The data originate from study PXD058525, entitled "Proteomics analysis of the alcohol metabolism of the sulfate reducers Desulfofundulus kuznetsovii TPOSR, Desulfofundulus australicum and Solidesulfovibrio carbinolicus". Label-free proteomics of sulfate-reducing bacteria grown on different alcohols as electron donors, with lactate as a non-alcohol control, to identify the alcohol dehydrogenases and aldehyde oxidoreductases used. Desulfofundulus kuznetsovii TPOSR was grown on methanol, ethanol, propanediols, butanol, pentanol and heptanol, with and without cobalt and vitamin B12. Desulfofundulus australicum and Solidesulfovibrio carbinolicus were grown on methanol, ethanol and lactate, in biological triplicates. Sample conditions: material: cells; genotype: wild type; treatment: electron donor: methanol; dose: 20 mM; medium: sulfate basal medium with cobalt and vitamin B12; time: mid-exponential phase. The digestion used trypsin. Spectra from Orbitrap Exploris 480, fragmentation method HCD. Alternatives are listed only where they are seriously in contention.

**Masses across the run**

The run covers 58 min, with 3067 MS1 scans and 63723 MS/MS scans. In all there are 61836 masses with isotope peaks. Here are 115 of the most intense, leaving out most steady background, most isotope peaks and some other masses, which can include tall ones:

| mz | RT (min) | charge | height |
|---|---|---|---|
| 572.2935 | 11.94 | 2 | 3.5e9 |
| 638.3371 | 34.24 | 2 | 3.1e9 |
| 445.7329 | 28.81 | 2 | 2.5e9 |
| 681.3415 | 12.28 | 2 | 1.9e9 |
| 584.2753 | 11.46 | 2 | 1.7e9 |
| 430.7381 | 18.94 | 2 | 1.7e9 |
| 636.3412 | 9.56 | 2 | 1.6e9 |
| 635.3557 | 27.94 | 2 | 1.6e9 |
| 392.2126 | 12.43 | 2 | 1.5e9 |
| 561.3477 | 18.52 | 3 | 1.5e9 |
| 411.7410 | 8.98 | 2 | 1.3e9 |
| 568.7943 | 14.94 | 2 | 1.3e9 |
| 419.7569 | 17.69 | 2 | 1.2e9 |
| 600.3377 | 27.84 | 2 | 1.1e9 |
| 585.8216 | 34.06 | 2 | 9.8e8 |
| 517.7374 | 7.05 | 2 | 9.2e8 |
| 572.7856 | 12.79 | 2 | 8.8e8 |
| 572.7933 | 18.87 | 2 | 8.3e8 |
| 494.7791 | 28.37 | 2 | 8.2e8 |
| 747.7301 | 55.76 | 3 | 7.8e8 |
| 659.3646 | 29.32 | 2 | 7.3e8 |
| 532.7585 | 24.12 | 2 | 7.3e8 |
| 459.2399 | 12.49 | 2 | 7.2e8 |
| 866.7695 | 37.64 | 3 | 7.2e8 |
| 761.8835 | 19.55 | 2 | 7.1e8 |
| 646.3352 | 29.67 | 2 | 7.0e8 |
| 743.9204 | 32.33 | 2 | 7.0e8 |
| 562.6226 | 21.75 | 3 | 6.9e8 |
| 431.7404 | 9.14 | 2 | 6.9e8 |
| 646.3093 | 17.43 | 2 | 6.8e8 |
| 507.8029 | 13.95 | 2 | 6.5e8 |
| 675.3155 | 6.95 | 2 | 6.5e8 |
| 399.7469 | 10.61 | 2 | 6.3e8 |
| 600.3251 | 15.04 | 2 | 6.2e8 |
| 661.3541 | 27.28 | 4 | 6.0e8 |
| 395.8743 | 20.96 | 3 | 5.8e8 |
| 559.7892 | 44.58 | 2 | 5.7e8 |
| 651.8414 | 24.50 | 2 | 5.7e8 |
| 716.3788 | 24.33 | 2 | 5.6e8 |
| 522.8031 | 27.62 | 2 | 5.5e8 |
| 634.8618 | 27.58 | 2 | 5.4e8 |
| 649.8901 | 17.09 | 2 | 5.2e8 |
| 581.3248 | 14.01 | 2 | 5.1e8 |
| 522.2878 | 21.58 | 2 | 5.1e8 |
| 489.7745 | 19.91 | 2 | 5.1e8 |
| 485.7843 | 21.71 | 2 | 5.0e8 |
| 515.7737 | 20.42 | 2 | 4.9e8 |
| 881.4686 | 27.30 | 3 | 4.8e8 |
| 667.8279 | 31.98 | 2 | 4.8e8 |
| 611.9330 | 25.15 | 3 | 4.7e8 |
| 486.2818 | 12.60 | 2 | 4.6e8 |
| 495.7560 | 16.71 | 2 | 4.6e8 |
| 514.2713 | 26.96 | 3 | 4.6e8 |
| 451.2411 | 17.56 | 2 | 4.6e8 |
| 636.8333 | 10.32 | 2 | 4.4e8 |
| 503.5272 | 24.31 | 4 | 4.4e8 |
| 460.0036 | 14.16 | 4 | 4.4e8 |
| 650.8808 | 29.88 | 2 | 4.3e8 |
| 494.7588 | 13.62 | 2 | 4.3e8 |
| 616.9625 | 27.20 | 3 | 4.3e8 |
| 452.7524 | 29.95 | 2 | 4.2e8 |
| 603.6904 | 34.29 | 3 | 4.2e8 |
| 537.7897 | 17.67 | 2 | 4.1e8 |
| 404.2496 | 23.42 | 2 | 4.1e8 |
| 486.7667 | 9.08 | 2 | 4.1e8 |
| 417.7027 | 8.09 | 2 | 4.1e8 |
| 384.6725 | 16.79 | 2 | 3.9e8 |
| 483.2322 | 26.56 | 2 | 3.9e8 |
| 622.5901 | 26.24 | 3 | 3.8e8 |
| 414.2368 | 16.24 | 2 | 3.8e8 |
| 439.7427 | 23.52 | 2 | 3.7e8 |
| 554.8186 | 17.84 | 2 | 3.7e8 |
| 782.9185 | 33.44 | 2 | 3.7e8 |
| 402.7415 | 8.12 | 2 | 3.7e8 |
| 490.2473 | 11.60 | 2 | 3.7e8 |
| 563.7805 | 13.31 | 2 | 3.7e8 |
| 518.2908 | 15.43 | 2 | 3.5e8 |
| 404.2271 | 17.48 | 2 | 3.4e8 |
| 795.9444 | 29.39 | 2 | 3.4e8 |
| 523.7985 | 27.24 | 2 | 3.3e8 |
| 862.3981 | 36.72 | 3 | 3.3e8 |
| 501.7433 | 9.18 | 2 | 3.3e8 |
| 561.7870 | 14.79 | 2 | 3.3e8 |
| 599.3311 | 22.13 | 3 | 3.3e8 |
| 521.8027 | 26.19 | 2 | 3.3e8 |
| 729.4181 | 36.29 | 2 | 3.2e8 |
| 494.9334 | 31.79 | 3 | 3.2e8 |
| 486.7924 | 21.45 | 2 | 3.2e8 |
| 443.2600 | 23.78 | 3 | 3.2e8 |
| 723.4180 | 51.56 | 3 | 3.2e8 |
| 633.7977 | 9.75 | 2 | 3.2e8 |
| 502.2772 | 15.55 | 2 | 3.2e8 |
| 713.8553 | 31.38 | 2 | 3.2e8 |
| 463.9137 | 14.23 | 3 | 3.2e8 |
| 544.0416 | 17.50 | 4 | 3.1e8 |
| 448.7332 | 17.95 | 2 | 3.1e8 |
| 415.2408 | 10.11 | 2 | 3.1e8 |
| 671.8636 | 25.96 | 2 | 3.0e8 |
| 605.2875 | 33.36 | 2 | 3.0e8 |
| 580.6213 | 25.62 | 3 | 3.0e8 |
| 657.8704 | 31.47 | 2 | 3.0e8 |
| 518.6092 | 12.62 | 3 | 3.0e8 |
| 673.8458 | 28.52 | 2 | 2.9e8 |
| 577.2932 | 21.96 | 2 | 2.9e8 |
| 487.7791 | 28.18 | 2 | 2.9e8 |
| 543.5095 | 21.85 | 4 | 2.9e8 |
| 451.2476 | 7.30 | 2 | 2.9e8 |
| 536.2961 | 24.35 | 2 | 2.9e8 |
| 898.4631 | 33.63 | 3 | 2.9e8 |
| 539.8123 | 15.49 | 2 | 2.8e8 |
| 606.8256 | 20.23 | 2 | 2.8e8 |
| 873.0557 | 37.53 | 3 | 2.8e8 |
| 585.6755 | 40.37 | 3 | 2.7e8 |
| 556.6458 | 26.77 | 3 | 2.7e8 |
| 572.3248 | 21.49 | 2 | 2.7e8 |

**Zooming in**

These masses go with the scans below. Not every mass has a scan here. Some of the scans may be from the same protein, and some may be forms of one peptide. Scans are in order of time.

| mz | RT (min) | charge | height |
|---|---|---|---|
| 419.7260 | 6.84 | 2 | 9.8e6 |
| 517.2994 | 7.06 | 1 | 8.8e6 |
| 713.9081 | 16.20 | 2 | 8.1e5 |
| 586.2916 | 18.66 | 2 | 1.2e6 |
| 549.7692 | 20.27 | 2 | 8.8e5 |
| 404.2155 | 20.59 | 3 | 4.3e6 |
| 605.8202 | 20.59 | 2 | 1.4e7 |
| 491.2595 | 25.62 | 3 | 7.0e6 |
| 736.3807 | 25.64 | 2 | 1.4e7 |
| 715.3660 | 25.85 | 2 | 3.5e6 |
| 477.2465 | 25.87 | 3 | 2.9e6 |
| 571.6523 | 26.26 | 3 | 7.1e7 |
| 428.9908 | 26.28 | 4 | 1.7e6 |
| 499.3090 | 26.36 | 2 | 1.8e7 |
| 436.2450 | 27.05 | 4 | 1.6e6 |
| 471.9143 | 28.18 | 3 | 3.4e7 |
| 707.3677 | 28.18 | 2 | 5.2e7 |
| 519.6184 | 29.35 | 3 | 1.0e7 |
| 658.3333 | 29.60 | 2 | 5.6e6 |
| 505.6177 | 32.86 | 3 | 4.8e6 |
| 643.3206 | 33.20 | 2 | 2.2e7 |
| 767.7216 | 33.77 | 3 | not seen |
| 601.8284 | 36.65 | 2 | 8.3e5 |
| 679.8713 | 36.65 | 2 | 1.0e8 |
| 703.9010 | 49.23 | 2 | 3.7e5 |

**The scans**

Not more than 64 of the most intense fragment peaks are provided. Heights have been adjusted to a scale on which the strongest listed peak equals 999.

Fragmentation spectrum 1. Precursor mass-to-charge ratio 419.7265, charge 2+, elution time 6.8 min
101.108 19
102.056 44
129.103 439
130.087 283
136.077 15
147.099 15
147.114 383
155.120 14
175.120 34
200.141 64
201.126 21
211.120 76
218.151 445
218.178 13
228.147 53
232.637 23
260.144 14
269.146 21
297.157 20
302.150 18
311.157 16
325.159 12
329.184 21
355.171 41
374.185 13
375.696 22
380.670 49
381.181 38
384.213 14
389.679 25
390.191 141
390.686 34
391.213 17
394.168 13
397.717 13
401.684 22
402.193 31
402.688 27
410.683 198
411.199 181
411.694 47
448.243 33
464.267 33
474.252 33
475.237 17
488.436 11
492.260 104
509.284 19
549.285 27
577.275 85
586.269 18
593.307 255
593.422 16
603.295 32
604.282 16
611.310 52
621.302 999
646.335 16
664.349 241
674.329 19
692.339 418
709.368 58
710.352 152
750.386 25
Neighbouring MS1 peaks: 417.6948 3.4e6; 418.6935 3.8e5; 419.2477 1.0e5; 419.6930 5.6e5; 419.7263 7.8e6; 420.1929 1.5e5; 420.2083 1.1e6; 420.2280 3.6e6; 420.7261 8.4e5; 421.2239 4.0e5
Plausible peptides:
* ARYTEAK 99%
From: Small ribosomal subunit protein uS4 (rpsD, A0A4P6HSP9, Solidesulfovibrio carbinolicus)
Labelled peaks: 147.11 is y1 | 218.15 is y2 | 448.24 is y4 | 611.31 is y5 | 384.21 is y6(2+) | 228.15 is b2 | 391.21 is b3 | 492.26 is b4 | 621.30 is b5 | 311.16 is b5(2+) | 692.34 is b6 | 129.10 is y1-H2O | 130.09 is y1-NH3 | 200.14 is y2-H2O | 201.13 is y2-NH3 | 329.18 is y3-H2O | 750.39 is y6-NH3 | 375.70 is y6-NH3(2+) | 211.12 is b2-NH3 | 374.19 is b3-NH3 | 474.25 is b4-H2O | 475.24 is b4-NH3 | 603.30 is b5-H2O | 604.28 is b5-NH3 | 302.15 is b5-H2O(2+) | 674.33 is b6-H2O | 464.27 is a4 | 593.31 is a5 | 664.35 is a6 | 101.11 is K immonium | 102.06 is E immonium | 136.08 is Y immonium

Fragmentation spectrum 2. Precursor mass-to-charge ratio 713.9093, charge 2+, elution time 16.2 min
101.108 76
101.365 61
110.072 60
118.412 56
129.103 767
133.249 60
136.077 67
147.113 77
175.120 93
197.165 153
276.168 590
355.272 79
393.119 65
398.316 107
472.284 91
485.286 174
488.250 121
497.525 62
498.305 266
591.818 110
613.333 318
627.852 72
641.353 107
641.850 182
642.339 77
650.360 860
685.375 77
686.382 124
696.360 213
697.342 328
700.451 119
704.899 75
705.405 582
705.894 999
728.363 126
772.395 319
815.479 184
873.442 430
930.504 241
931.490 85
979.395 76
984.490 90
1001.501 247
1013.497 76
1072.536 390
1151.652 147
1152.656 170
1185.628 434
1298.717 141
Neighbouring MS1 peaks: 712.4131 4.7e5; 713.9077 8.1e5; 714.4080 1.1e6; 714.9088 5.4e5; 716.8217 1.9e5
Plausible peptides:
* KILAQTGINPDTR 99%
From: Small ribosomal subunit protein uS13 (rpsM, A0A1M6GA40, Desulfofundulus thermosubterraneus)
Labelled peaks: 175.12 is y1 | 276.17 is y2 | 488.25 is y4 | 772.40 is y7 | 873.44 is y8 | 1001.50 is y9 | 1072.54 is y10 | 1185.63 is y11 | 1298.72 is y12 | 355.27 is b3 | 1151.65 is b11 | 984.49 is y9-NH3 | 641.35 is y12-NH3(2+) | 101.11 is a1 | 704.90 is precursor-H2O(2+) | 705.41 is precursor-NH3(2+) | 1152.66 is b11 isotope

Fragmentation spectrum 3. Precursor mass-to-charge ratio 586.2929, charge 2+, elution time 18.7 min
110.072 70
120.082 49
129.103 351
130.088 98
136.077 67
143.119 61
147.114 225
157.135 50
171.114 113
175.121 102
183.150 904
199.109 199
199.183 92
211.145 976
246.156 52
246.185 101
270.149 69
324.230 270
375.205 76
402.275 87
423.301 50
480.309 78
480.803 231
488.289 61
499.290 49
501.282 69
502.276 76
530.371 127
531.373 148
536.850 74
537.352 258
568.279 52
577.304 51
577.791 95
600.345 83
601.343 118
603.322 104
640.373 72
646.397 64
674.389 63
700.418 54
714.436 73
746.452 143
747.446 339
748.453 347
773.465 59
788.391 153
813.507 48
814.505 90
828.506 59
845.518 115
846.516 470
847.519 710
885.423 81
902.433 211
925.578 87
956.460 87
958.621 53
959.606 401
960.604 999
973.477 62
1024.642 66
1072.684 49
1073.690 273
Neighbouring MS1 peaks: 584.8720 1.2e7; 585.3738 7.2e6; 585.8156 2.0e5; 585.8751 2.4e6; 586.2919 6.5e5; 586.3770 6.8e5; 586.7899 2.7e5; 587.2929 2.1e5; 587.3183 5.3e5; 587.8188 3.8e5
Plausible peptides: none found

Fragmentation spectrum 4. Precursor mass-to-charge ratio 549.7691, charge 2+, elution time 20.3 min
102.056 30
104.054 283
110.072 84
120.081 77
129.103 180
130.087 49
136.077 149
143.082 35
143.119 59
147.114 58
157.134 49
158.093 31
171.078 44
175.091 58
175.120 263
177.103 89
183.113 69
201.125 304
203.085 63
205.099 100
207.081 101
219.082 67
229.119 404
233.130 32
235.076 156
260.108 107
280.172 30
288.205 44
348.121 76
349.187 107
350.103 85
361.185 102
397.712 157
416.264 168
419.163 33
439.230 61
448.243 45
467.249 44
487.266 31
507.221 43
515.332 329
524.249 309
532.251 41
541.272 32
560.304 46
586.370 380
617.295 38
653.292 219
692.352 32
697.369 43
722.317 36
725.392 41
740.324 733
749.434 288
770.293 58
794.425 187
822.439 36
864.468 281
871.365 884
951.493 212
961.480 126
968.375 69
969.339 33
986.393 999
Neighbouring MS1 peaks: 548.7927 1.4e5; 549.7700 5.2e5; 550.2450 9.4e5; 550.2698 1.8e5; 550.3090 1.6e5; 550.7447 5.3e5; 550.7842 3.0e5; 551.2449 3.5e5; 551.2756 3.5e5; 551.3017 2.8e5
Plausible peptides:
* M[Oxidation]SDYAVQLR 99%
From: Small ribosomal subunit protein uS4 (rpsD, A0A4P6HSP9, Solidesulfovibrio carbinolicus)
Labelled peaks: 175.12 is y1 | 288.21 is y2 | 416.26 is y3 | 515.33 is y4 | 586.37 is y5 | 749.43 is y6 | 864.47 is y7 | 951.49 is y8 | 235.08 is b2 | 350.10 is b3 | 158.09 is y1-NH3 | 467.25 is y8-H2O(2+) | 171.08 is b2-CH4SO | 207.08 is a2 | 104.05 is M immonium | 136.08 is Y immonium
Looks chimeric with: IDMSEYGER (2+), giving 229.12 is b2 | 361.19 is y3 | 524.25 is y4 | 653.29 is y5 | 740.32 is y6 | 871.37 is y7 | 986.39 is y8

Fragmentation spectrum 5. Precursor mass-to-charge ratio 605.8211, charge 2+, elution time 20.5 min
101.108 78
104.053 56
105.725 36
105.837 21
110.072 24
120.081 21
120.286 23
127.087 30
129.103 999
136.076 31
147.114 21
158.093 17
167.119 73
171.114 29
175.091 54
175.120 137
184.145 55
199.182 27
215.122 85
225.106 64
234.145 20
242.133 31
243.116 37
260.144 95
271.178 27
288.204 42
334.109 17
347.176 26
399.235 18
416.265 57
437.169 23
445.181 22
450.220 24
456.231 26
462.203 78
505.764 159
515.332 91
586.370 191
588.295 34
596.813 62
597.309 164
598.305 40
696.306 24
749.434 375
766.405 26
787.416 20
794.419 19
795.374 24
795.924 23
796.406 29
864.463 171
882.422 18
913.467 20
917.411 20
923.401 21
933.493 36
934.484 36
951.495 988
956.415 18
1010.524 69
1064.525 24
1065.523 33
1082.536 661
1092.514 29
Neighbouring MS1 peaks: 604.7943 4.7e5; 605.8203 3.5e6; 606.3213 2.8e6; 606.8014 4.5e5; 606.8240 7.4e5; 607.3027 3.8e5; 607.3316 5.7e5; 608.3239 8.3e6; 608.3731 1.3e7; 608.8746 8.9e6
Against scan 4, the neutral mass is about 112.10 Da heavier. Recurring here: scan 4's y1, y2, y3, y4, y5, y6, y7 and y8. Moved by the same mass: scan 4's b2 to 347.18 (b3 here), b3 to 462.20 (b4 here).
Plausible peptides:
* KMSDYAVQLR 99%
From: Small ribosomal subunit protein uS4 (rpsD, A0A4P6HSP9, Solidesulfovibrio carbinolicus)
Labelled peaks: 175.12 is y1 | 288.20 is y2 | 416.27 is y3 | 515.33 is y4 | 586.37 is y5 | 749.43 is y6 | 864.46 is y7 | 951.50 is y8 | 1082.54 is y9 | 260.14 is b2 | 347.18 is b3 | 462.20 is b4 | 696.31 is b6 | 795.37 is b7 | 158.09 is y1-NH3 | 271.18 is y2-NH3 | 399.24 is y3-NH3 | 1064.53 is y9-H2O | 242.13 is b2-H2O | 243.12 is b2-NH3 | 445.18 is b4-NH3 | 101.11 is a1 | 596.81 is precursor-H2O(2+) | 597.31 is precursor-NH3(2+) | 171.11 is internal AV | 334.11 is internal MSD | 437.17 is internal SDYA | 104.05 is M immonium | 136.08 is Y immonium

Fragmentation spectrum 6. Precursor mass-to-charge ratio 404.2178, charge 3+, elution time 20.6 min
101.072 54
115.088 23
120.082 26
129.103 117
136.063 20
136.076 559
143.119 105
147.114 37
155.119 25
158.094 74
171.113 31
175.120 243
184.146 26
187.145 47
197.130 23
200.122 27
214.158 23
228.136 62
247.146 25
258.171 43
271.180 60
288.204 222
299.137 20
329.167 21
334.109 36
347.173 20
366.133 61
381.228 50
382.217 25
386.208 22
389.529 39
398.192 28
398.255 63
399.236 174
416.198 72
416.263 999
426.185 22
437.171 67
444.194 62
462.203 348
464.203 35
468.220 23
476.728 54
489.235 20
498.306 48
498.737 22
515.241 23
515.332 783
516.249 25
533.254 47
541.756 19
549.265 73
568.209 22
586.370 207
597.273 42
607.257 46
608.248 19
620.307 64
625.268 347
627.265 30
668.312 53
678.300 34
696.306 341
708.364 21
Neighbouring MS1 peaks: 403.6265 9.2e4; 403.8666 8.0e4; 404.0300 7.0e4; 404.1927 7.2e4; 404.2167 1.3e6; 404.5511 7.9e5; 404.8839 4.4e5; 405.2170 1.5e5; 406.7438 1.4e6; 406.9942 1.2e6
The same neutral mass as scan 5, in a different charge state and at about the same time. Shared peaks include that scan's b3, b4, b6, y1, y2, y3, y4 and y5.
Plausible peptides:
* KMSDYAVQLR 99%
From: Small ribosomal subunit protein uS4 (rpsD, A0A4P6HSP9, Solidesulfovibrio carbinolicus)
Labelled peaks: 175.12 is y1 | 288.20 is y2 | 416.26 is y3 | 515.33 is y4 | 258.17 is y4(2+) | 586.37 is y5 | 347.17 is b3 | 462.20 is b4 | 625.27 is b5 | 696.31 is b6 | 398.19 is b7(2+) | 158.09 is y1-NH3 | 271.18 is y2-NH3 | 398.26 is y3-H2O | 399.24 is y3-NH3 | 200.12 is y3-NH3(2+) | 498.31 is y4-NH3 | 533.25 is y9-NH3(2+) | 329.17 is b3-H2O | 444.19 is b4-H2O | 607.26 is b5-H2O | 608.25 is b5-NH3 | 678.30 is b6-H2O | 597.27 is a5 | 668.31 is a6 | 143.12 is internal AV-CO | 171.11 is internal AV | 228.14 is internal VQ | 334.11 is internal MSD | 366.13 is internal SDY | 437.17 is internal SDYA | 101.07 is Q immonium | 136.08 is Y immonium

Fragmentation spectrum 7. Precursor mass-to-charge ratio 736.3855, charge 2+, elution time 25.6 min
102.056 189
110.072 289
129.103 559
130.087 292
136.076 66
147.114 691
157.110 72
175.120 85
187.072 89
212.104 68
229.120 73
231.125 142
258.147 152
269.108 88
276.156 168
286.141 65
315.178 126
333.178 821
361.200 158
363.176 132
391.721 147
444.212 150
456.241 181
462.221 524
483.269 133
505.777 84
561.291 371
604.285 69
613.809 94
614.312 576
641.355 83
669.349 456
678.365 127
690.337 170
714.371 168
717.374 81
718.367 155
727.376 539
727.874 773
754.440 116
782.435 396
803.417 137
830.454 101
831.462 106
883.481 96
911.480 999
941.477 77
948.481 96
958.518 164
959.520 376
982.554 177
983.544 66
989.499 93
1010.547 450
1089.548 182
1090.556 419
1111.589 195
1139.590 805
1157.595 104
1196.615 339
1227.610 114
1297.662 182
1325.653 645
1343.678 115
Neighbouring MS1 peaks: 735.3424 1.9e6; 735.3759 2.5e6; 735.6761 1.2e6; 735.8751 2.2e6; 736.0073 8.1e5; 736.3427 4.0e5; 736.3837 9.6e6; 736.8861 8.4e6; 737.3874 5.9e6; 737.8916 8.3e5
Plausible peptides:
* RGTPAWLEVEGEK 99%
From: Small ribosomal subunit protein uS4 (rpsD, A0A4P6HSP9, Solidesulfovibrio carbinolicus)
Labelled peaks: 147.11 is y1 | 276.16 is y2 | 333.18 is y3 | 462.22 is y4 | 561.29 is y5 | 690.34 is y6 | 803.42 is y7 | 989.50 is y8 | 1157.60 is y10 | 315.18 is b3 | 483.27 is b5 | 669.35 is b6 | 782.44 is b7 | 391.72 is b7(2+) | 911.48 is b8 | 456.24 is b8(2+) | 1010.55 is b9 | 505.78 is b9(2+) | 1139.59 is b10 | 1196.62 is b11 | 1325.65 is b12 | 129.10 is y1-H2O | 130.09 is y1-NH3 | 258.15 is y2-H2O | 444.21 is y4-H2O | 641.36 is a6 | 754.44 is a7 | 883.48 is a8 | 982.55 is a9 | 1111.59 is a10 | 1297.66 is a12 | 727.38 is precursor-H2O(2+) | 727.87 is precursor-NH3(2+) | 187.07 is internal EG | 229.12 is internal EV | 286.14 is internal VEG | 102.06 is E immonium
Looks chimeric with: DKHMQLLNEWR (2+), giving 175.12 is y1 | 361.20 is y2 | 604.29 is y4 | 717.37 is y5 | 830.45 is y6 | 958.52 is y7

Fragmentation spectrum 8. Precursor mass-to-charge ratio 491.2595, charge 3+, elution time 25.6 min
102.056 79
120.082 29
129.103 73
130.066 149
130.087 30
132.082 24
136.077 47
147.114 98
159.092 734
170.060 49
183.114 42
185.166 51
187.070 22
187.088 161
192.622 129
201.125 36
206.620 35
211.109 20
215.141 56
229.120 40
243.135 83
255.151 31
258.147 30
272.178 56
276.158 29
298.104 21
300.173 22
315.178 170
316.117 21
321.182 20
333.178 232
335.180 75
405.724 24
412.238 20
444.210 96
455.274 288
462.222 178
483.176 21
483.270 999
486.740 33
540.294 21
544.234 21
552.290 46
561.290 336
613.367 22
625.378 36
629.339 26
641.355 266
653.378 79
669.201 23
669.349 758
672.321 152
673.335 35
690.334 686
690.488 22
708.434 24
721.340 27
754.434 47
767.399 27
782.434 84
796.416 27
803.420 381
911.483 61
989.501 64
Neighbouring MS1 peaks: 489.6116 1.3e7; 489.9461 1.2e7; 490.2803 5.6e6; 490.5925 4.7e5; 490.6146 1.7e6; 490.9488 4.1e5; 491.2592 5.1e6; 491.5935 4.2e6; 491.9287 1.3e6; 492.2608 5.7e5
Same neutral mass as scan 7, at another charge and at about the same time. The peaks in common include that scan's y1, y2, y3, y4, y5, y6, y7 and y8.
Plausible peptides:
* RGTPAWLEVEGEK 99%
From: Small ribosomal subunit protein uS4 (rpsD, A0A4P6HSP9, Solidesulfovibrio carbinolicus)
Labelled peaks: 147.11 is y1 | 276.16 is y2 | 333.18 is y3 | 462.22 is y4 | 561.29 is y5 | 690.33 is y6 | 803.42 is y7 | 989.50 is y8 | 315.18 is b3 | 206.62 is b4(2+) | 483.27 is b5 | 669.35 is b6 | 335.18 is b6(2+) | 782.43 is b7 | 911.48 is b8 | 129.10 is y1-H2O | 130.09 is y1-NH3 | 258.15 is y2-H2O | 444.21 is y4-H2O | 672.32 is y6-H2O | 486.74 is y8-NH3(2+) | 455.27 is a5 | 641.36 is a6 | 754.43 is a7 | 187.07 is internal EG | 201.13 is internal EV-CO | 211.11 is internal EV-H2O | 215.14 is internal LE-CO | 229.12 is internal EV | 243.14 is internal LE | 272.18 is internal WL-CO | 298.10 is internal EGE-H2O | 300.17 is internal WL | 316.12 is internal EGE | 102.06 is E immonium | 159.09 is W immonium

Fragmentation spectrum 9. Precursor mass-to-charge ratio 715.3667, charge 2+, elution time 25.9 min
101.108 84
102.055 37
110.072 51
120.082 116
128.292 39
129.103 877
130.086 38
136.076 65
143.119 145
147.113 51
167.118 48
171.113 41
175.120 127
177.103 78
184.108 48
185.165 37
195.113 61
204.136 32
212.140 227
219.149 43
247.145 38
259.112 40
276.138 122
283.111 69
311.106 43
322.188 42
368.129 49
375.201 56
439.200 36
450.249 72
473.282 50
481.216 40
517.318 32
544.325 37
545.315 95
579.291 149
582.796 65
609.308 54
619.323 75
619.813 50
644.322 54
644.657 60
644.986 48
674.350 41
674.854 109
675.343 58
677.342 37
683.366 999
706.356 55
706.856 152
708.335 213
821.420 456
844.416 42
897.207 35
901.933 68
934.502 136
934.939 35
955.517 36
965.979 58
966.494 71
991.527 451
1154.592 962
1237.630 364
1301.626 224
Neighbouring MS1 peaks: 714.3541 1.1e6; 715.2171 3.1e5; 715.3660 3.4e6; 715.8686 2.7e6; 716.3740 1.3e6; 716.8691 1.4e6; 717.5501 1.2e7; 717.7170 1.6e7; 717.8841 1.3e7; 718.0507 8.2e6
Plausible peptides:
* KM[Oxidation]YGILEEQFR 99%
From: Small ribosomal subunit protein uS4 (rpsD, A0A4P6HSP9, Solidesulfovibrio carbinolicus)
Labelled peaks: 175.12 is y1 | 322.19 is y2 | 450.25 is y3 | 579.29 is y4 | 708.34 is y5 | 821.42 is y6 | 934.50 is y7 | 991.53 is y8 | 1154.59 is y9 | 1301.63 is y10 | 276.14 is b2 | 439.20 is b3 | 609.31 is b5 | 1237.63 is y10-CH4SO | 212.14 is b2-CH4SO | 259.11 is b2-NH3 | 545.32 is b5-CH4SO | 101.11 is a1 | 683.37 is precursor-CH4SO(2+) | 706.36 is precursor-H2O(2+) | 706.86 is precursor-NH3(2+) | 143.12 is internal GI-CO | 171.11 is internal GI | 283.11 is internal M[Oxidation]Y-CO | 311.11 is internal M[Oxidation]Y | 368.13 is internal M[Oxidation]YG | 481.22 is internal M[Oxidation]YGI | 102.06 is E immonium | 120.08 is F immonium | 136.08 is Y immonium

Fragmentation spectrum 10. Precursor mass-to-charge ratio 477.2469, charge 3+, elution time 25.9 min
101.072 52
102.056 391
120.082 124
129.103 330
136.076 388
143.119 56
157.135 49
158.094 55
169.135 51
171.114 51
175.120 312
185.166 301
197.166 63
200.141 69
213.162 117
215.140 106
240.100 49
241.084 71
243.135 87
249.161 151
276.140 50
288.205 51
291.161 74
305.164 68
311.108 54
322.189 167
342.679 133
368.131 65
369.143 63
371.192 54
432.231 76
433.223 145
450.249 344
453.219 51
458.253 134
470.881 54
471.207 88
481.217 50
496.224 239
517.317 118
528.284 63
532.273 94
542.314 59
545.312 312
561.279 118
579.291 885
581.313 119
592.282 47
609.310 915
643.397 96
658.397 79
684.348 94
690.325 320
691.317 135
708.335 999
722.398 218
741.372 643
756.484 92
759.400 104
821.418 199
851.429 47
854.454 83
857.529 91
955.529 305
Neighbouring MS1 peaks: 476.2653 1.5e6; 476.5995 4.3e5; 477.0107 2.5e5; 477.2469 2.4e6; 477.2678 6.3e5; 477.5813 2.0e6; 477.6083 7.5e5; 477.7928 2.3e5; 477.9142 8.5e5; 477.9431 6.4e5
Same neutral mass as scan 9, in a different charge state and at about the same time. The peaks in common include that scan's b2, b5, y1, y2, y3, y4, y5 and y6.
Plausible peptides:
* KM[Oxidation]YGILEEQFR 99%
From: Small ribosomal subunit protein uS4 (rpsD, A0A4P6HSP9, Solidesulfovibrio carbinolicus)
Labelled peaks: 175.12 is y1 | 322.19 is y2 | 450.25 is y3 | 579.29 is y4 | 708.34 is y5 | 821.42 is y6 | 276.14 is b2 | 496.22 is b4 | 609.31 is b5 | 722.40 is b6 | 851.43 is b7 | 158.09 is y1-NH3 | 305.16 is y2-NH3 | 433.22 is y3-NH3 | 561.28 is y4-H2O | 690.33 is y5-H2O | 240.10 is b4-NH3(2+) | 545.31 is b5-CH4SO | 592.28 is b5-NH3 | 658.40 is b6-CH4SO | 581.31 is a5 | 143.12 is internal GI-CO | 171.11 is internal GI | 215.14 is internal LE-CO | 243.14 is internal LE | 311.11 is internal M[Oxidation]Y | 368.13 is internal M[Oxidation]YG | 481.22 is internal M[Oxidation]YGI | 101.07 is Q immonium | 102.06 is E immonium | 120.08 is F immonium | 136.08 is Y immonium

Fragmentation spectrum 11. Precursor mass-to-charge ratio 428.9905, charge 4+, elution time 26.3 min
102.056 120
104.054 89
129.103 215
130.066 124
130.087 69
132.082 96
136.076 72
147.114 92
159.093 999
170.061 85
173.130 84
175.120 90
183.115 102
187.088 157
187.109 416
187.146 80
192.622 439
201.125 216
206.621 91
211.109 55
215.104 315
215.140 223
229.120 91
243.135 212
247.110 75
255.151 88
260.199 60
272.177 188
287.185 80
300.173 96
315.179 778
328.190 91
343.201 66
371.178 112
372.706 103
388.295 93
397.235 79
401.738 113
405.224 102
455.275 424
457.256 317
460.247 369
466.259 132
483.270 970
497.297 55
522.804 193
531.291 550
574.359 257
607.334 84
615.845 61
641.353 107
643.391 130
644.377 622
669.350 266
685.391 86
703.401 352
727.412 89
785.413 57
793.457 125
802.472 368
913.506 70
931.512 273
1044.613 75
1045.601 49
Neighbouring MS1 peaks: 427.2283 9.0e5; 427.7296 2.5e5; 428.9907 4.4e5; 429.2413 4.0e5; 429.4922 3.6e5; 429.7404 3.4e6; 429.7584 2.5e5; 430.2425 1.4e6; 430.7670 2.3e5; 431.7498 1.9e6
Compared with scan 8, this peptide measures about 241.18 Da heavier. The peaks in common include that scan's b3, b4(2+), b5, b6 and y1. Shifted by that mass: that scan's y3 to 574.36 (y5 here), y4 to 703.40 (y6 here), y5 to 802.47 (y7 here), y6 to 931.51 (y8 here), y7 to 1044.61 (y9 here).
Plausible peptides:
* RGTPAWLEVEGEKLK 99%
From: Small ribosomal subunit protein uS4 (rpsD, A0A4P6HSP9, Solidesulfovibrio carbinolicus)
Labelled peaks: 147.11 is y1 | 260.20 is y2 | 388.30 is y3 | 574.36 is y5 | 703.40 is y6 | 802.47 is y7 | 401.74 is y7(2+) | 931.51 is y8 | 466.26 is y8(2+) | 1044.61 is y9 | 522.80 is y9(2+) | 615.85 is y10(2+) | 315.18 is b3 | 206.62 is b4(2+) | 483.27 is b5 | 669.35 is b6 | 129.10 is y1-H2O | 130.09 is y1-NH3 | 685.39 is y6-H2O | 343.20 is y6-H2O(2+) | 913.51 is y8-H2O | 457.26 is y8-H2O(2+) | 607.33 is y10-NH3(2+) | 287.19 is a3 | 455.28 is a5 | 641.35 is a6 | 201.13 is internal EV-CO | 211.11 is internal EV-H2O | 215.14 is internal LE-CO | 229.12 is internal EV | 243.14 is internal LE | 272.18 is internal WL-CO | 300.17 is internal WL | 102.06 is E immonium | 159.09 is W immonium

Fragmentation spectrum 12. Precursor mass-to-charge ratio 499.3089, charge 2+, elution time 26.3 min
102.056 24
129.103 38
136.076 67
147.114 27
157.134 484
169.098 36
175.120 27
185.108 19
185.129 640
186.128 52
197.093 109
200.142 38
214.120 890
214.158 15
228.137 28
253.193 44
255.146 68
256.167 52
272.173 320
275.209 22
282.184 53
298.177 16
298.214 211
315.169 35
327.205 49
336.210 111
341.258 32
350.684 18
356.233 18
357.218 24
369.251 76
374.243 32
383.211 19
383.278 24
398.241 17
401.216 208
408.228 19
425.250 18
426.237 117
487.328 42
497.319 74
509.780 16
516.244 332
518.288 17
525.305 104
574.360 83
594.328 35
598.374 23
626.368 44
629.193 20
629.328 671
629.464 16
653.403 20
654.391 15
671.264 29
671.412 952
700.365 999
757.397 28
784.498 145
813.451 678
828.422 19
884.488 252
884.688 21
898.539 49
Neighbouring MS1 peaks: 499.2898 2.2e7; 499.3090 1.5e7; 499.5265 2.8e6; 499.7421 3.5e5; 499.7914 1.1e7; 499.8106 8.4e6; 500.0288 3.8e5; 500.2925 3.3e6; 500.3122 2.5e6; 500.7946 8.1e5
Plausible peptides:
* VNIPSLQVK 99%
From: Small ribosomal subunit protein uS4 (rpsD, A0A4P6HSP9, Solidesulfovibrio carbinolicus)
Labelled peaks: 147.11 is y1 | 374.24 is y3 | 487.33 is y4 | 574.36 is y5 | 671.41 is y6 | 336.21 is y6(2+) | 784.50 is y7 | 898.54 is y8 | 214.12 is b2 | 327.21 is b3 | 129.10 is y1-H2O | 356.23 is y3-H2O | 357.22 is y3-NH3 | 653.40 is y6-H2O | 654.39 is y6-NH3 | 197.09 is b2-NH3 | 186.13 is a2 | 298.18 is internal IPS | 426.24 is internal PSLQ | 525.31 is internal PSLQV

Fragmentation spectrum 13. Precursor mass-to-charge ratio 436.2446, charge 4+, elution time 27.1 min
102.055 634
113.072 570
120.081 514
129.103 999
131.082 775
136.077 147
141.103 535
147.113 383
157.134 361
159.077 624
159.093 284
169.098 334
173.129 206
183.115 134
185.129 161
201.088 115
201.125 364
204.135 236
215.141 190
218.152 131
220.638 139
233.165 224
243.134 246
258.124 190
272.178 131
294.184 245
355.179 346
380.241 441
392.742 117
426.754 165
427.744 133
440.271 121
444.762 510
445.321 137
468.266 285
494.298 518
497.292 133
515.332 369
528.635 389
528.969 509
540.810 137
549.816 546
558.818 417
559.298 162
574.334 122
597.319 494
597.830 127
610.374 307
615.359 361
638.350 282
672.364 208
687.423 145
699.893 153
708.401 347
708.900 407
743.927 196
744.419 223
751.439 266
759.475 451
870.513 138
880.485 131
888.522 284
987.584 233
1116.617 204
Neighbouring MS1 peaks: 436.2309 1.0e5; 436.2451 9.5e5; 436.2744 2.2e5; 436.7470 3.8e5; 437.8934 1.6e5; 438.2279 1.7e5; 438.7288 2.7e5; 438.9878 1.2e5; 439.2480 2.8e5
Plausible peptides:
* GTPAWLEVEGEKLKGK 99%
From: Small ribosomal subunit protein uS4 (rpsD, A0A4P6HSP9, Solidesulfovibrio carbinolicus)
Labelled peaks: 147.11 is y1 | 204.14 is y2 | 445.32 is y4 | 759.48 is y7 | 380.24 is y7(2+) | 888.52 is y8 | 444.76 is y8(2+) | 987.58 is y9 | 494.30 is y9(2+) | 1116.62 is y10 | 558.82 is y10(2+) | 615.36 is y11(2+) | 708.40 is y12(2+) | 743.93 is y13(2+) | 528.64 is y14(3+) | 159.08 is b2 | 129.10 is y1-H2O | 870.51 is y8-H2O | 549.82 is y10-H2O(2+) | 699.89 is y12-NH3(2+) | 131.08 is a2 | 355.18 is internal PAW | 468.27 is internal PAWL | 102.06 is E immonium | 159.09 is W immonium | 528.97 is y14(3+) isotope | 708.90 is y12(2+) isotope

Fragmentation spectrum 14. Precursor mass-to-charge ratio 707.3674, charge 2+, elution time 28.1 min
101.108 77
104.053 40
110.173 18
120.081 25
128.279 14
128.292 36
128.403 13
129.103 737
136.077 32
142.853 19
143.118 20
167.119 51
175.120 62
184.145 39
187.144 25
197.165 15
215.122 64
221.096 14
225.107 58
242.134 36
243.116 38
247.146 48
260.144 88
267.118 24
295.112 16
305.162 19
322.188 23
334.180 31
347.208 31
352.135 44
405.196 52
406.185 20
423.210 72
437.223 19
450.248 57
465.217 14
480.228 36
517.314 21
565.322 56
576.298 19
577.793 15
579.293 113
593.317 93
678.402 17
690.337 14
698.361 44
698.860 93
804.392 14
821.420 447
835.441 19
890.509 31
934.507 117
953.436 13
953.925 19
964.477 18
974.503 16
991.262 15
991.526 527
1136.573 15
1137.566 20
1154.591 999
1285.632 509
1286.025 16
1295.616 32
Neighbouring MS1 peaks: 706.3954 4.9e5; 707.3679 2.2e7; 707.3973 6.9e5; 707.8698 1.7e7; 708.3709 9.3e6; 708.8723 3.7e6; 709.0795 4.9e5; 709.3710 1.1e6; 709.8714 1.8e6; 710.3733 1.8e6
Relative to scan 9, this peptide measures about 16.00 Da lighter. The peaks in common include that scan's y1, y2, y3, y4, y6, y7, y8 and y9. Shifted by that mass: scan 9's b2 to 260.14, b3 to 423.21, b5 to 593.32, y10 to 1285.63.
Plausible peptides:
* KMYGILEEQFR 99%
From: Small ribosomal subunit protein uS4 (rpsD, A0A4P6HSP9, Solidesulfovibrio carbinolicus)
Labelled peaks: 175.12 is y1 | 322.19 is y2 | 450.25 is y3 | 579.29 is y4 | 821.42 is y6 | 934.51 is y7 | 991.53 is y8 | 1154.59 is y9 | 577.79 is y9(2+) | 1285.63 is y10 | 260.14 is b2 | 423.21 is b3 | 480.23 is b4 | 593.32 is b5 | 835.44 is b7 | 964.48 is b8 | 305.16 is y2-NH3 | 804.39 is y6-NH3 | 974.50 is y8-NH3 | 1136.57 is y9-H2O | 1137.57 is y9-NH3 | 242.13 is b2-H2O | 243.12 is b2-NH3 | 405.20 is b3-H2O | 406.19 is b3-NH3 | 101.11 is a1 | 565.32 is a5 | 698.36 is precursor-H2O(2+) | 698.86 is precursor-NH3(2+) | 221.10 is internal YG | 267.12 is internal MY-CO | 295.11 is internal MY | 334.18 is internal YGI | 352.14 is internal MYG | 465.22 is internal MYGI | 104.05 is M immonium | 120.08 is F immonium | 136.08 is Y immonium

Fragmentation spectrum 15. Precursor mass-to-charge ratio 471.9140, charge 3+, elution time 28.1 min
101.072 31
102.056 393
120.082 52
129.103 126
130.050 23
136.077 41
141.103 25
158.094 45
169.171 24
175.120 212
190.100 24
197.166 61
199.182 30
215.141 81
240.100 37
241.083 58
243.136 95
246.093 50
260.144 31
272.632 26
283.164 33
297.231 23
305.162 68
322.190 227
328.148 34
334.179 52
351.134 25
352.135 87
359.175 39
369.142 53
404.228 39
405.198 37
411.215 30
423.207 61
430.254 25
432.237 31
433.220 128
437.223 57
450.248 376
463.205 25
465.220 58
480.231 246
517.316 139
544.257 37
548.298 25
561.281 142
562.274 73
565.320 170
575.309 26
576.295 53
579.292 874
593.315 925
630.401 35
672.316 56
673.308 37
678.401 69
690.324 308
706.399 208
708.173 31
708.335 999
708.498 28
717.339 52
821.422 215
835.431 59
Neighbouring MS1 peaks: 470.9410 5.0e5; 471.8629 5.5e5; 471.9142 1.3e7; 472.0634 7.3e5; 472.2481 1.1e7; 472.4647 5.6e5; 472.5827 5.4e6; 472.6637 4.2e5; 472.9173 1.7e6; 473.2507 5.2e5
Same neutral mass as scan 14, in a different charge state and at about the same time. The peaks in common include that scan's b3, b4, b5, y1, y2, y3, y4 and y6.
Plausible peptides:
* KMYGILEEQFR 99%
From: Small ribosomal subunit protein uS4 (rpsD, A0A4P6HSP9, Solidesulfovibrio carbinolicus)
Labelled peaks: 175.12 is y1 | 322.19 is y2 | 450.25 is y3 | 579.29 is y4 | 708.34 is y5 | 821.42 is y6 | 411.22 is y6(2+) | 260.14 is b2 | 423.21 is b3 | 480.23 is b4 | 593.32 is b5 | 706.40 is b6 | 158.09 is y1-NH3 | 305.16 is y2-NH3 | 432.24 is y3-H2O | 433.22 is y3-NH3 | 561.28 is y4-H2O | 690.32 is y5-H2O | 405.20 is b3-H2O | 463.21 is b4-NH3 | 575.31 is b5-H2O | 565.32 is a5 | 678.40 is a6 | 215.14 is internal LE-CO | 243.14 is internal LE | 334.18 is internal YGI | 352.14 is internal MYG | 465.22 is internal MYGI | 101.07 is Q immonium | 102.06 is E immonium | 120.08 is F immonium | 136.08 is Y immonium

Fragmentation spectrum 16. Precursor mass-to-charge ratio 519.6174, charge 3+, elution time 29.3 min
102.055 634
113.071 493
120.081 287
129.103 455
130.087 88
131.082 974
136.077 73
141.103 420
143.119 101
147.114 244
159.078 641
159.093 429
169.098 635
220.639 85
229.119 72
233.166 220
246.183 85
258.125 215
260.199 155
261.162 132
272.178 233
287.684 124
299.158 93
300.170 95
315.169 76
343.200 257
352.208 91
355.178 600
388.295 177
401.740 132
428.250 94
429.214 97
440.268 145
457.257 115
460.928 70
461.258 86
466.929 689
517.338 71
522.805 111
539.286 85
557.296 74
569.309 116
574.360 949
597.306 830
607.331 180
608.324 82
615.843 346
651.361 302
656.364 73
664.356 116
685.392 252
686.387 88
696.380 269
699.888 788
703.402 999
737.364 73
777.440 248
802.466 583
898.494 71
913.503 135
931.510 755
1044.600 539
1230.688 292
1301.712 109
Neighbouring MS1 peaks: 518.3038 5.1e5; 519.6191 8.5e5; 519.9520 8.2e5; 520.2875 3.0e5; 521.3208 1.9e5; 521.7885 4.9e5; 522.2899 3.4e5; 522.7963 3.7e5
Relative to scan 11, this peptide measures about 156.10 Da lighter. The peaks in common include that scan's y5, y6, y7, y7(2+), y8, y9, y9(2+) and y10(2+). Moved by the same mass: that scan's b3 to 159.08 (b2 here).
Plausible peptides:
* GTPAWLEVEGEKLK 99%
From: Small ribosomal subunit protein uS4 (rpsD, A0A4P6HSP9, Solidesulfovibrio carbinolicus)
Labelled peaks: 147.11 is y1 | 260.20 is y2 | 388.30 is y3 | 517.34 is y4 | 574.36 is y5 | 287.68 is y5(2+) | 703.40 is y6 | 352.21 is y6(2+) | 802.47 is y7 | 401.74 is y7(2+) | 931.51 is y8 | 1044.60 is y9 | 522.81 is y9(2+) | 1230.69 is y10 | 615.84 is y10(2+) | 1301.71 is y11 | 651.36 is y11(2+) | 699.89 is y12(2+) | 466.93 is y12(3+) | 159.08 is b2 | 129.10 is y1-H2O | 130.09 is y1-NH3 | 685.39 is y6-H2O | 343.20 is y6-H2O(2+) | 913.50 is y8-H2O | 457.26 is y8-H2O(2+) | 607.33 is y10-NH3(2+) | 608.32 is b6-H2O | 737.36 is b7-H2O | 131.08 is a2 | 141.10 is internal PA-CO | 169.10 is internal PA | 229.12 is internal EV | 258.13 is internal AW | 272.18 is internal WL-CO | 300.17 is internal WL | 315.17 is internal GEK | 355.18 is internal PAW | 428.25 is internal GEKL | 429.21 is internal WLE | 597.31 is internal PAWLE | 696.38 is internal PAWLEV | 102.06 is E immonium | 159.09 is W immonium

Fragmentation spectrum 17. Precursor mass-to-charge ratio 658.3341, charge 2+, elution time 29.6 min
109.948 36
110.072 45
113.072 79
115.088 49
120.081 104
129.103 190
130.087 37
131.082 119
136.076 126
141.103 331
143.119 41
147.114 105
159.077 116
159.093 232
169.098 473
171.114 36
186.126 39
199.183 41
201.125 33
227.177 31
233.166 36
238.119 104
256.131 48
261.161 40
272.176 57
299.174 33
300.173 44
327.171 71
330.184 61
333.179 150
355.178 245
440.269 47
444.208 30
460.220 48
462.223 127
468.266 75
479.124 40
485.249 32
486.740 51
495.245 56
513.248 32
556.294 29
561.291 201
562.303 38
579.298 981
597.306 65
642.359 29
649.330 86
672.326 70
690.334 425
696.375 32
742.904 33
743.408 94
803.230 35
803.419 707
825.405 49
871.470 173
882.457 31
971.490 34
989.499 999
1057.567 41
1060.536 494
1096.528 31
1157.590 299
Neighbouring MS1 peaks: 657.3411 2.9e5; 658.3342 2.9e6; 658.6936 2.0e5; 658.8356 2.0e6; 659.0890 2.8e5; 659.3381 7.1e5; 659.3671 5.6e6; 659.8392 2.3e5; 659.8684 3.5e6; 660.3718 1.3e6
Against scan 7, this peptide measures about 156.10 Da lighter. Recurring here: scan 7's y1, y3, y4, y5, y6, y7, y8 and y10. Shifted by that mass: that scan's b3 to 159.08 (b2 here), b5 to 327.17 (b4 here), b6 to 513.25 (b5 here).
Plausible peptides:
* GTPAWLEVEGEK 99%
From: Small ribosomal subunit protein uS4 (rpsD, A0A4P6HSP9, Solidesulfovibrio carbinolicus)
Labelled peaks: 147.11 is y1 | 333.18 is y3 | 462.22 is y4 | 561.29 is y5 | 690.33 is y6 | 803.42 is y7 | 989.50 is y8 | 1060.54 is y9 | 1157.59 is y10 | 579.30 is y10(2+) | 159.08 is b2 | 256.13 is b3 | 327.17 is b4 | 513.25 is b5 | 129.10 is y1-H2O | 130.09 is y1-NH3 | 444.21 is y4-H2O | 672.33 is y6-H2O | 971.49 is y8-H2O | 486.74 is y8-NH3(2+) | 238.12 is b3-H2O | 131.08 is a2 | 299.17 is a4 | 649.33 is precursor-H2O(2+) | 141.10 is internal PA-CO | 169.10 is internal PA | 272.18 is internal WL-CO | 300.17 is internal WL | 355.18 is internal PAW | 468.27 is internal PAWL | 597.31 is internal PAWLE | 696.38 is internal PAWLEV | 159.09 is W immonium

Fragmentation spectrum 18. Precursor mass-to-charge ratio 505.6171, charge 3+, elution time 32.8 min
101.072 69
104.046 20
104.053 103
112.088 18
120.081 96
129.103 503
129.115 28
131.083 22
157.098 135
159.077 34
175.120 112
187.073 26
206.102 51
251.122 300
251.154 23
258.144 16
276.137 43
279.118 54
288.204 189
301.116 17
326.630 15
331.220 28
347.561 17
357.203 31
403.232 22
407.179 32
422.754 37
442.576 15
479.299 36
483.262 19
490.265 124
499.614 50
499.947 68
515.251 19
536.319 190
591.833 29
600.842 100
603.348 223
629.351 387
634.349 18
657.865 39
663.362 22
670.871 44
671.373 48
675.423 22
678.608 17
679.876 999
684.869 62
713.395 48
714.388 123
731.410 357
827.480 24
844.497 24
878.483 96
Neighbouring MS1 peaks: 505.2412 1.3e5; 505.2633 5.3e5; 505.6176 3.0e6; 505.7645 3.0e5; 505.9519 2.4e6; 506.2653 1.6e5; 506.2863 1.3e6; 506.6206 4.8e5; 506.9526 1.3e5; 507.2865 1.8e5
Plausible peptides:
* GVTGENLLSALERR 99%
From: Small ribosomal subunit protein uS4 (rpsD, A0A4P6HSP9, Solidesulfovibrio carbinolicus)
Labelled peaks: 175.12 is y1 | 331.22 is y2 | 731.41 is y6 | 844.50 is y7 | 422.75 is y7(2+) | 479.30 is y8(2+) | 536.32 is y9(2+) | 600.84 is y10(2+) | 629.35 is y11(2+) | 679.88 is y12(2+) | 157.10 is b2 | 258.14 is b3 | 670.87 is b13(2+) | 714.39 is y6-NH3 | 357.20 is y6-H2O(2+) | 827.48 is y7-NH3 | 591.83 is y10-H2O(2+) | 129.10 is a2 | 499.61 is precursor-H2O(3+) | 499.95 is precursor-NH3(3+) | 131.08 is internal TG-CO | 159.08 is internal TG | 187.07 is internal GE | 301.12 is internal GEN | 112.09 is R-NH3 immonium | 129.12 is R immonium | 671.37 is b13(2+) isotope
Looks chimeric with: MFQLSDLR (2+), giving 279.12 is b2 | 288.20 is y2 | 403.23 is y3 | 407.18 is b3 | 490.27 is y4 | 603.35 is y5

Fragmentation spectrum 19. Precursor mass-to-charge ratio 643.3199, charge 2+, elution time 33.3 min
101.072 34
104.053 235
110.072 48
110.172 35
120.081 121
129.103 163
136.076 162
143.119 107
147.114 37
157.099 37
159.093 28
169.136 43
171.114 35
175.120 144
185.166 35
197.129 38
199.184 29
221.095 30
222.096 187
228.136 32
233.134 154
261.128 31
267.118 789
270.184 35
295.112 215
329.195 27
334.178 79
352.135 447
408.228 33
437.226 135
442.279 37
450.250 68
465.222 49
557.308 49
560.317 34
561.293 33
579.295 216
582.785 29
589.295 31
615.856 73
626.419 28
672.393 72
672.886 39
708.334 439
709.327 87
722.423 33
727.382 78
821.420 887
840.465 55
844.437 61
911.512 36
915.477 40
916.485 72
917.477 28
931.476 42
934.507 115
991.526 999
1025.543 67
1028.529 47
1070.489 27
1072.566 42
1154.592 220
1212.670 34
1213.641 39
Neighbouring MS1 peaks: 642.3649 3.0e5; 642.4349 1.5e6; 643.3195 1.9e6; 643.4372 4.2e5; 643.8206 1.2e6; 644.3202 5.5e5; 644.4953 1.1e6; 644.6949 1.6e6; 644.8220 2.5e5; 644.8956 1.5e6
Relative to scan 15, the neutral mass is about 128.09 Da lighter. Recurring here: that scan's y1, y3, y4, y5 and y6. Shifted by that mass: scan 15's b3 to 295.11 (b2 here), b4 to 352.14 (b3 here), b5 to 465.22 (b4 here).
Plausible peptides:
* MYGILEEQFR 99%
From: Small ribosomal subunit protein uS4 (rpsD, A0A4P6HSP9, Solidesulfovibrio carbinolicus)
Labelled peaks: 175.12 is y1 | 450.25 is y3 | 579.30 is y4 | 708.33 is y5 | 821.42 is y6 | 934.51 is y7 | 991.53 is y8 | 1154.59 is y9 | 295.11 is b2 | 352.14 is b3 | 465.22 is b4 | 916.49 is y7-H2O | 917.48 is y7-NH3 | 267.12 is a2 | 437.23 is a4 | 143.12 is internal GI-CO | 171.11 is internal GI | 221.10 is internal YG | 334.18 is internal YGI | 101.07 is Q immonium | 104.05 is M immonium | 120.08 is F immonium | 136.08 is Y immonium

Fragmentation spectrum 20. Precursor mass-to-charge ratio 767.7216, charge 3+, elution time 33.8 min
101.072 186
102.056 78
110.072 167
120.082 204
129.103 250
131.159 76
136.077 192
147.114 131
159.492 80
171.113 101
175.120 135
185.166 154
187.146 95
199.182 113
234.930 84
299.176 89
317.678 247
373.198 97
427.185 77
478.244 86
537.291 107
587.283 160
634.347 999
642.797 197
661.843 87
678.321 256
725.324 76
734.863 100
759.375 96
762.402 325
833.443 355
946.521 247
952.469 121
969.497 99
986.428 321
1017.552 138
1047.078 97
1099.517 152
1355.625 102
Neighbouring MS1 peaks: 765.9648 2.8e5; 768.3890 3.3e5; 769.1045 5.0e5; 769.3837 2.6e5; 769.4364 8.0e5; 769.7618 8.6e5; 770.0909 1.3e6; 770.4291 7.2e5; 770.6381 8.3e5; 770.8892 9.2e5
Plausible peptides:
* SFGDHLEAELGQALAQPPHQR 90%
From: Uncharacterized protein (C3Y92_20435, A0A4V0YRF7, Solidesulfovibrio carbinolicus)
Labelled peaks: 175.12 is y1 | 537.29 is y4 | 634.35 is y5 | 317.68 is y5(2+) | 762.40 is y6 | 833.44 is y7 | 946.52 is y8 | 1017.55 is y9 | 986.43 is b9 | 1099.52 is b10 | 642.80 is b12(2+) | 1355.63 is b13 | 678.32 is b13(2+) | 734.86 is b14(2+) | 373.20 is y6-NH3(2+) | 171.11 is internal LG | 299.18 is internal LGQ | 101.07 is Q immonium | 102.06 is E immonium | 110.07 is H immonium | 120.08 is F immonium

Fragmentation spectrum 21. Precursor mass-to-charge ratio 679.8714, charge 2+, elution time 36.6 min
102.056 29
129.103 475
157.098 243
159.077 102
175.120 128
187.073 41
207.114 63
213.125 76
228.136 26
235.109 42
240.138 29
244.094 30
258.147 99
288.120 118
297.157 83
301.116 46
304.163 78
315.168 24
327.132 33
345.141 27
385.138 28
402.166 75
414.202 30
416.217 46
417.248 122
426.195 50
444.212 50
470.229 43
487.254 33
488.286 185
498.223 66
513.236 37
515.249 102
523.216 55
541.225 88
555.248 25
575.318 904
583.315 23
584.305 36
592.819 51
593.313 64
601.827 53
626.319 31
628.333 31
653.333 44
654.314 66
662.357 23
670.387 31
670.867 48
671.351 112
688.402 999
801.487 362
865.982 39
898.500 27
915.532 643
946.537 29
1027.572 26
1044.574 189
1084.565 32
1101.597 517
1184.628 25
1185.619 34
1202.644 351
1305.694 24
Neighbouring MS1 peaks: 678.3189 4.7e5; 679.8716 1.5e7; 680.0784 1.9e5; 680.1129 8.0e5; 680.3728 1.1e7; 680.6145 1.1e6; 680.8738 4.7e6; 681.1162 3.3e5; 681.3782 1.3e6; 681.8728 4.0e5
Relative to scan 18, this peptide measures about 156.10 Da lighter. Shared peaks include scan 18's b2, b3 and y1. Shifted by that mass, divided by the ion's charge: that scan's y6 to 575.32 (y5 here), y7 to 688.40 (y6 here), y12(2+) to 601.83 (y11(2+) here).
Plausible peptides:
* GVTGENLLSALER 99%
From: Small ribosomal subunit protein uS4 (rpsD, A0A4P6HSP9, Solidesulfovibrio carbinolicus)
Labelled peaks: 175.12 is y1 | 304.16 is y2 | 417.25 is y3 | 488.29 is y4 | 575.32 is y5 | 688.40 is y6 | 801.49 is y7 | 915.53 is y8 | 1044.57 is y9 | 1101.60 is y10 | 1202.64 is y11 | 601.83 is y11(2+) | 157.10 is b2 | 258.15 is b3 | 315.17 is b4 | 444.21 is b5 | 1184.63 is b12 | 670.39 is y6-H2O | 898.50 is y8-NH3 | 1084.57 is y10-NH3 | 1185.62 is y11-NH3 | 592.82 is y11-H2O(2+) | 593.31 is y11-NH3(2+) | 240.14 is b3-H2O | 297.16 is b4-H2O | 541.23 is b6-NH3 | 653.33 is b7-H2O | 654.31 is b7-NH3 | 129.10 is a2 | 416.22 is a5 | 670.87 is precursor-H2O(2+) | 671.35 is precursor-NH3(2+) | 159.08 is internal TG | 187.07 is internal GE | 228.14 is internal NL | 244.09 is internal EN | 288.12 is internal TGE | 301.12 is internal GEN | 402.17 is internal TGEN | 414.20 is internal GENL | 102.06 is E immonium

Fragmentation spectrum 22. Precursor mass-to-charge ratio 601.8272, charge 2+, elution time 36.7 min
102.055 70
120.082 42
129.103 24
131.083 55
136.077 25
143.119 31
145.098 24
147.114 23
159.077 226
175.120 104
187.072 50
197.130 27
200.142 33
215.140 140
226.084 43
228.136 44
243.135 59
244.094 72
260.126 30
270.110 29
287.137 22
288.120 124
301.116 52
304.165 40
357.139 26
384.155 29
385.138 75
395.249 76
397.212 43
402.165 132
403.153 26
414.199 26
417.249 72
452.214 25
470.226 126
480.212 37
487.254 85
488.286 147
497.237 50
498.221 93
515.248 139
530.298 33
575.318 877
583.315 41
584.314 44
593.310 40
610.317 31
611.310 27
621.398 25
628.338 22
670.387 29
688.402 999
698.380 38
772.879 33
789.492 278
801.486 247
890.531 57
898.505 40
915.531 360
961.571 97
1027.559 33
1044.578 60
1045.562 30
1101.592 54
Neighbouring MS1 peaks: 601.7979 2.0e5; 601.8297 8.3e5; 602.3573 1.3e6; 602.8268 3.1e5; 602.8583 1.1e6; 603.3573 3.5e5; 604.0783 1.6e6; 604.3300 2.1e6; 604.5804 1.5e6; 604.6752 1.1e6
Relative to scan 21, this peptide measures about 156.09 Da lighter. The two peak together, so the shorter may have broken off the longer in the ion source. Shared peaks include scan 21's y3, y4, y5, y6, y7, y8, y9 and y10. Moved by the same mass: that scan's b4 to 159.08 (b2 here), b5 to 288.12 (b3 here).
Plausible peptides:
* TGENLLSALER 99%
From: Small ribosomal subunit protein uS4 (rpsD, A0A4P6HSP9, Solidesulfovibrio carbinolicus)
Labelled peaks: 175.12 is y1 | 304.17 is y2 | 417.25 is y3 | 488.29 is y4 | 575.32 is y5 | 688.40 is y6 | 801.49 is y7 | 915.53 is y8 | 1044.58 is y9 | 1101.59 is y10 | 159.08 is b2 | 288.12 is b3 | 402.17 is b4 | 515.25 is b5 | 628.34 is b6 | 287.14 is y2-NH3 | 670.39 is y6-H2O | 898.51 is y8-NH3 | 270.11 is b3-H2O | 384.16 is b4-H2O | 385.14 is b4-NH3 | 497.24 is b5-H2O | 498.22 is b5-NH3 | 610.32 is b6-H2O | 611.31 is b6-NH3 | 131.08 is a2 | 260.13 is a3 | 487.25 is a5 | 593.31 is precursor-NH3(2+) | 187.07 is internal GE | 200.14 is internal NL-CO | 215.14 is internal LE-CO | 226.08 is internal EN-H2O | 228.14 is internal NL | 243.14 is internal LE | 244.09 is internal EN | 301.12 is internal GEN | 414.20 is internal GENL | 102.06 is E immonium

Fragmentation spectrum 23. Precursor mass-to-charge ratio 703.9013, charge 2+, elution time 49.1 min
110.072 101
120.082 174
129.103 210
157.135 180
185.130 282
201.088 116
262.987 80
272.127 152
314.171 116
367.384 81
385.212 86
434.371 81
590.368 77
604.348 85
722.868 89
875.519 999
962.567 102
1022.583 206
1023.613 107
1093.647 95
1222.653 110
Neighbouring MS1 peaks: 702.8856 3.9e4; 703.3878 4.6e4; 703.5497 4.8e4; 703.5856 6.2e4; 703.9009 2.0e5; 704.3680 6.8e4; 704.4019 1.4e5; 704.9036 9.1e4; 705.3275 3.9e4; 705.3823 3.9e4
Plausible peptides:
* LAEAFPFFVLPR 90%
From: Uncharacterized protein (C3Y92_20435, A0A4V0YRF7, Solidesulfovibrio carbinolicus)
Labelled peaks: 875.52 is y7 | 1022.58 is y8 | 1222.65 is y10 | 185.13 is b2 | 314.17 is b3 | 385.21 is b4 | 157.14 is a2 | 201.09 is internal AE | 272.13 is internal AEA | 604.35 is internal PFFVL | 120.08 is F immonium

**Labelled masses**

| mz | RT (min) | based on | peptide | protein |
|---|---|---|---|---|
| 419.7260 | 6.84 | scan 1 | ARYTEAK | rpsD |
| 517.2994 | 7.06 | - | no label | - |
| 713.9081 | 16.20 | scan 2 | KILAQTGINPDTR | rpsM |
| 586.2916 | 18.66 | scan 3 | no label | - |
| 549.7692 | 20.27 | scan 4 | M[Oxidation]SDYAVQLR | rpsD |
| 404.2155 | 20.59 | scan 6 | KMSDYAVQLR | rpsD |
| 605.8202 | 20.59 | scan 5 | KMSDYAVQLR | rpsD |
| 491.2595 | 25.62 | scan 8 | RGTPAWLEVEGEK | rpsD |
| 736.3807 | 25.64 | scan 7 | RGTPAWLEVEGEK | rpsD |
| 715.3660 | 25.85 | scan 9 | KM[Oxidation]YGILEEQFR | rpsD |
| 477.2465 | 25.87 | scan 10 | KM[Oxidation]YGILEEQFR | rpsD |
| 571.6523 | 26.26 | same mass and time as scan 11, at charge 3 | RGTPAWLEVEGEKLK | rpsD |
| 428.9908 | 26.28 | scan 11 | RGTPAWLEVEGEKLK | rpsD |
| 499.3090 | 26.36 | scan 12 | VNIPSLQVK | rpsD |
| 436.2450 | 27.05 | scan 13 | GTPAWLEVEGEKLKGK | rpsD |
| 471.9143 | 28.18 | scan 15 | KMYGILEEQFR | rpsD |
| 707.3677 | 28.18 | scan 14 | KMYGILEEQFR | rpsD |
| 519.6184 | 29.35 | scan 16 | GTPAWLEVEGEKLK | rpsD |
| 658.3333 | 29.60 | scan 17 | GTPAWLEVEGEK | rpsD |
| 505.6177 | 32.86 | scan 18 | GVTGENLLSALERR | rpsD |
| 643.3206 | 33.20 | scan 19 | MYGILEEQFR | rpsD |
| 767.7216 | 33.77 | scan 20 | SFGDHLEAELGQALAQPPHQR | Uncharacterized protein (A0A4V0YRF7) |
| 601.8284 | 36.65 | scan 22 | TGENLLSALER | rpsD |
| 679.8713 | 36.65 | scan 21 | GVTGENLLSALER | rpsD |
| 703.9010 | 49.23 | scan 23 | LAEAFPFFVLPR | Uncharacterized protein (A0A4V0YRF7) |

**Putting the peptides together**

- Scans 1, 4, 5, 6, 7, 8, 9, 10, 11, 12, 13, 14, 15, 16, 17, 18, 19, 21 and 22: 14 peptides of Small ribosomal subunit protein uS4 (rpsD, A0A4P6HSP9, Solidesulfovibrio carbinolicus). These scans cover residues 2-8, 49-58, 65-75, 86-99, 132-140 and 167-183 of its 208 residues.
- Scans 20 and 23: 2 peptides of Uncharacterized protein (C3Y92_20435, A0A4V0YRF7, Solidesulfovibrio carbinolicus). These scans cover residues 193-213 and 220-231 of its 666 residues.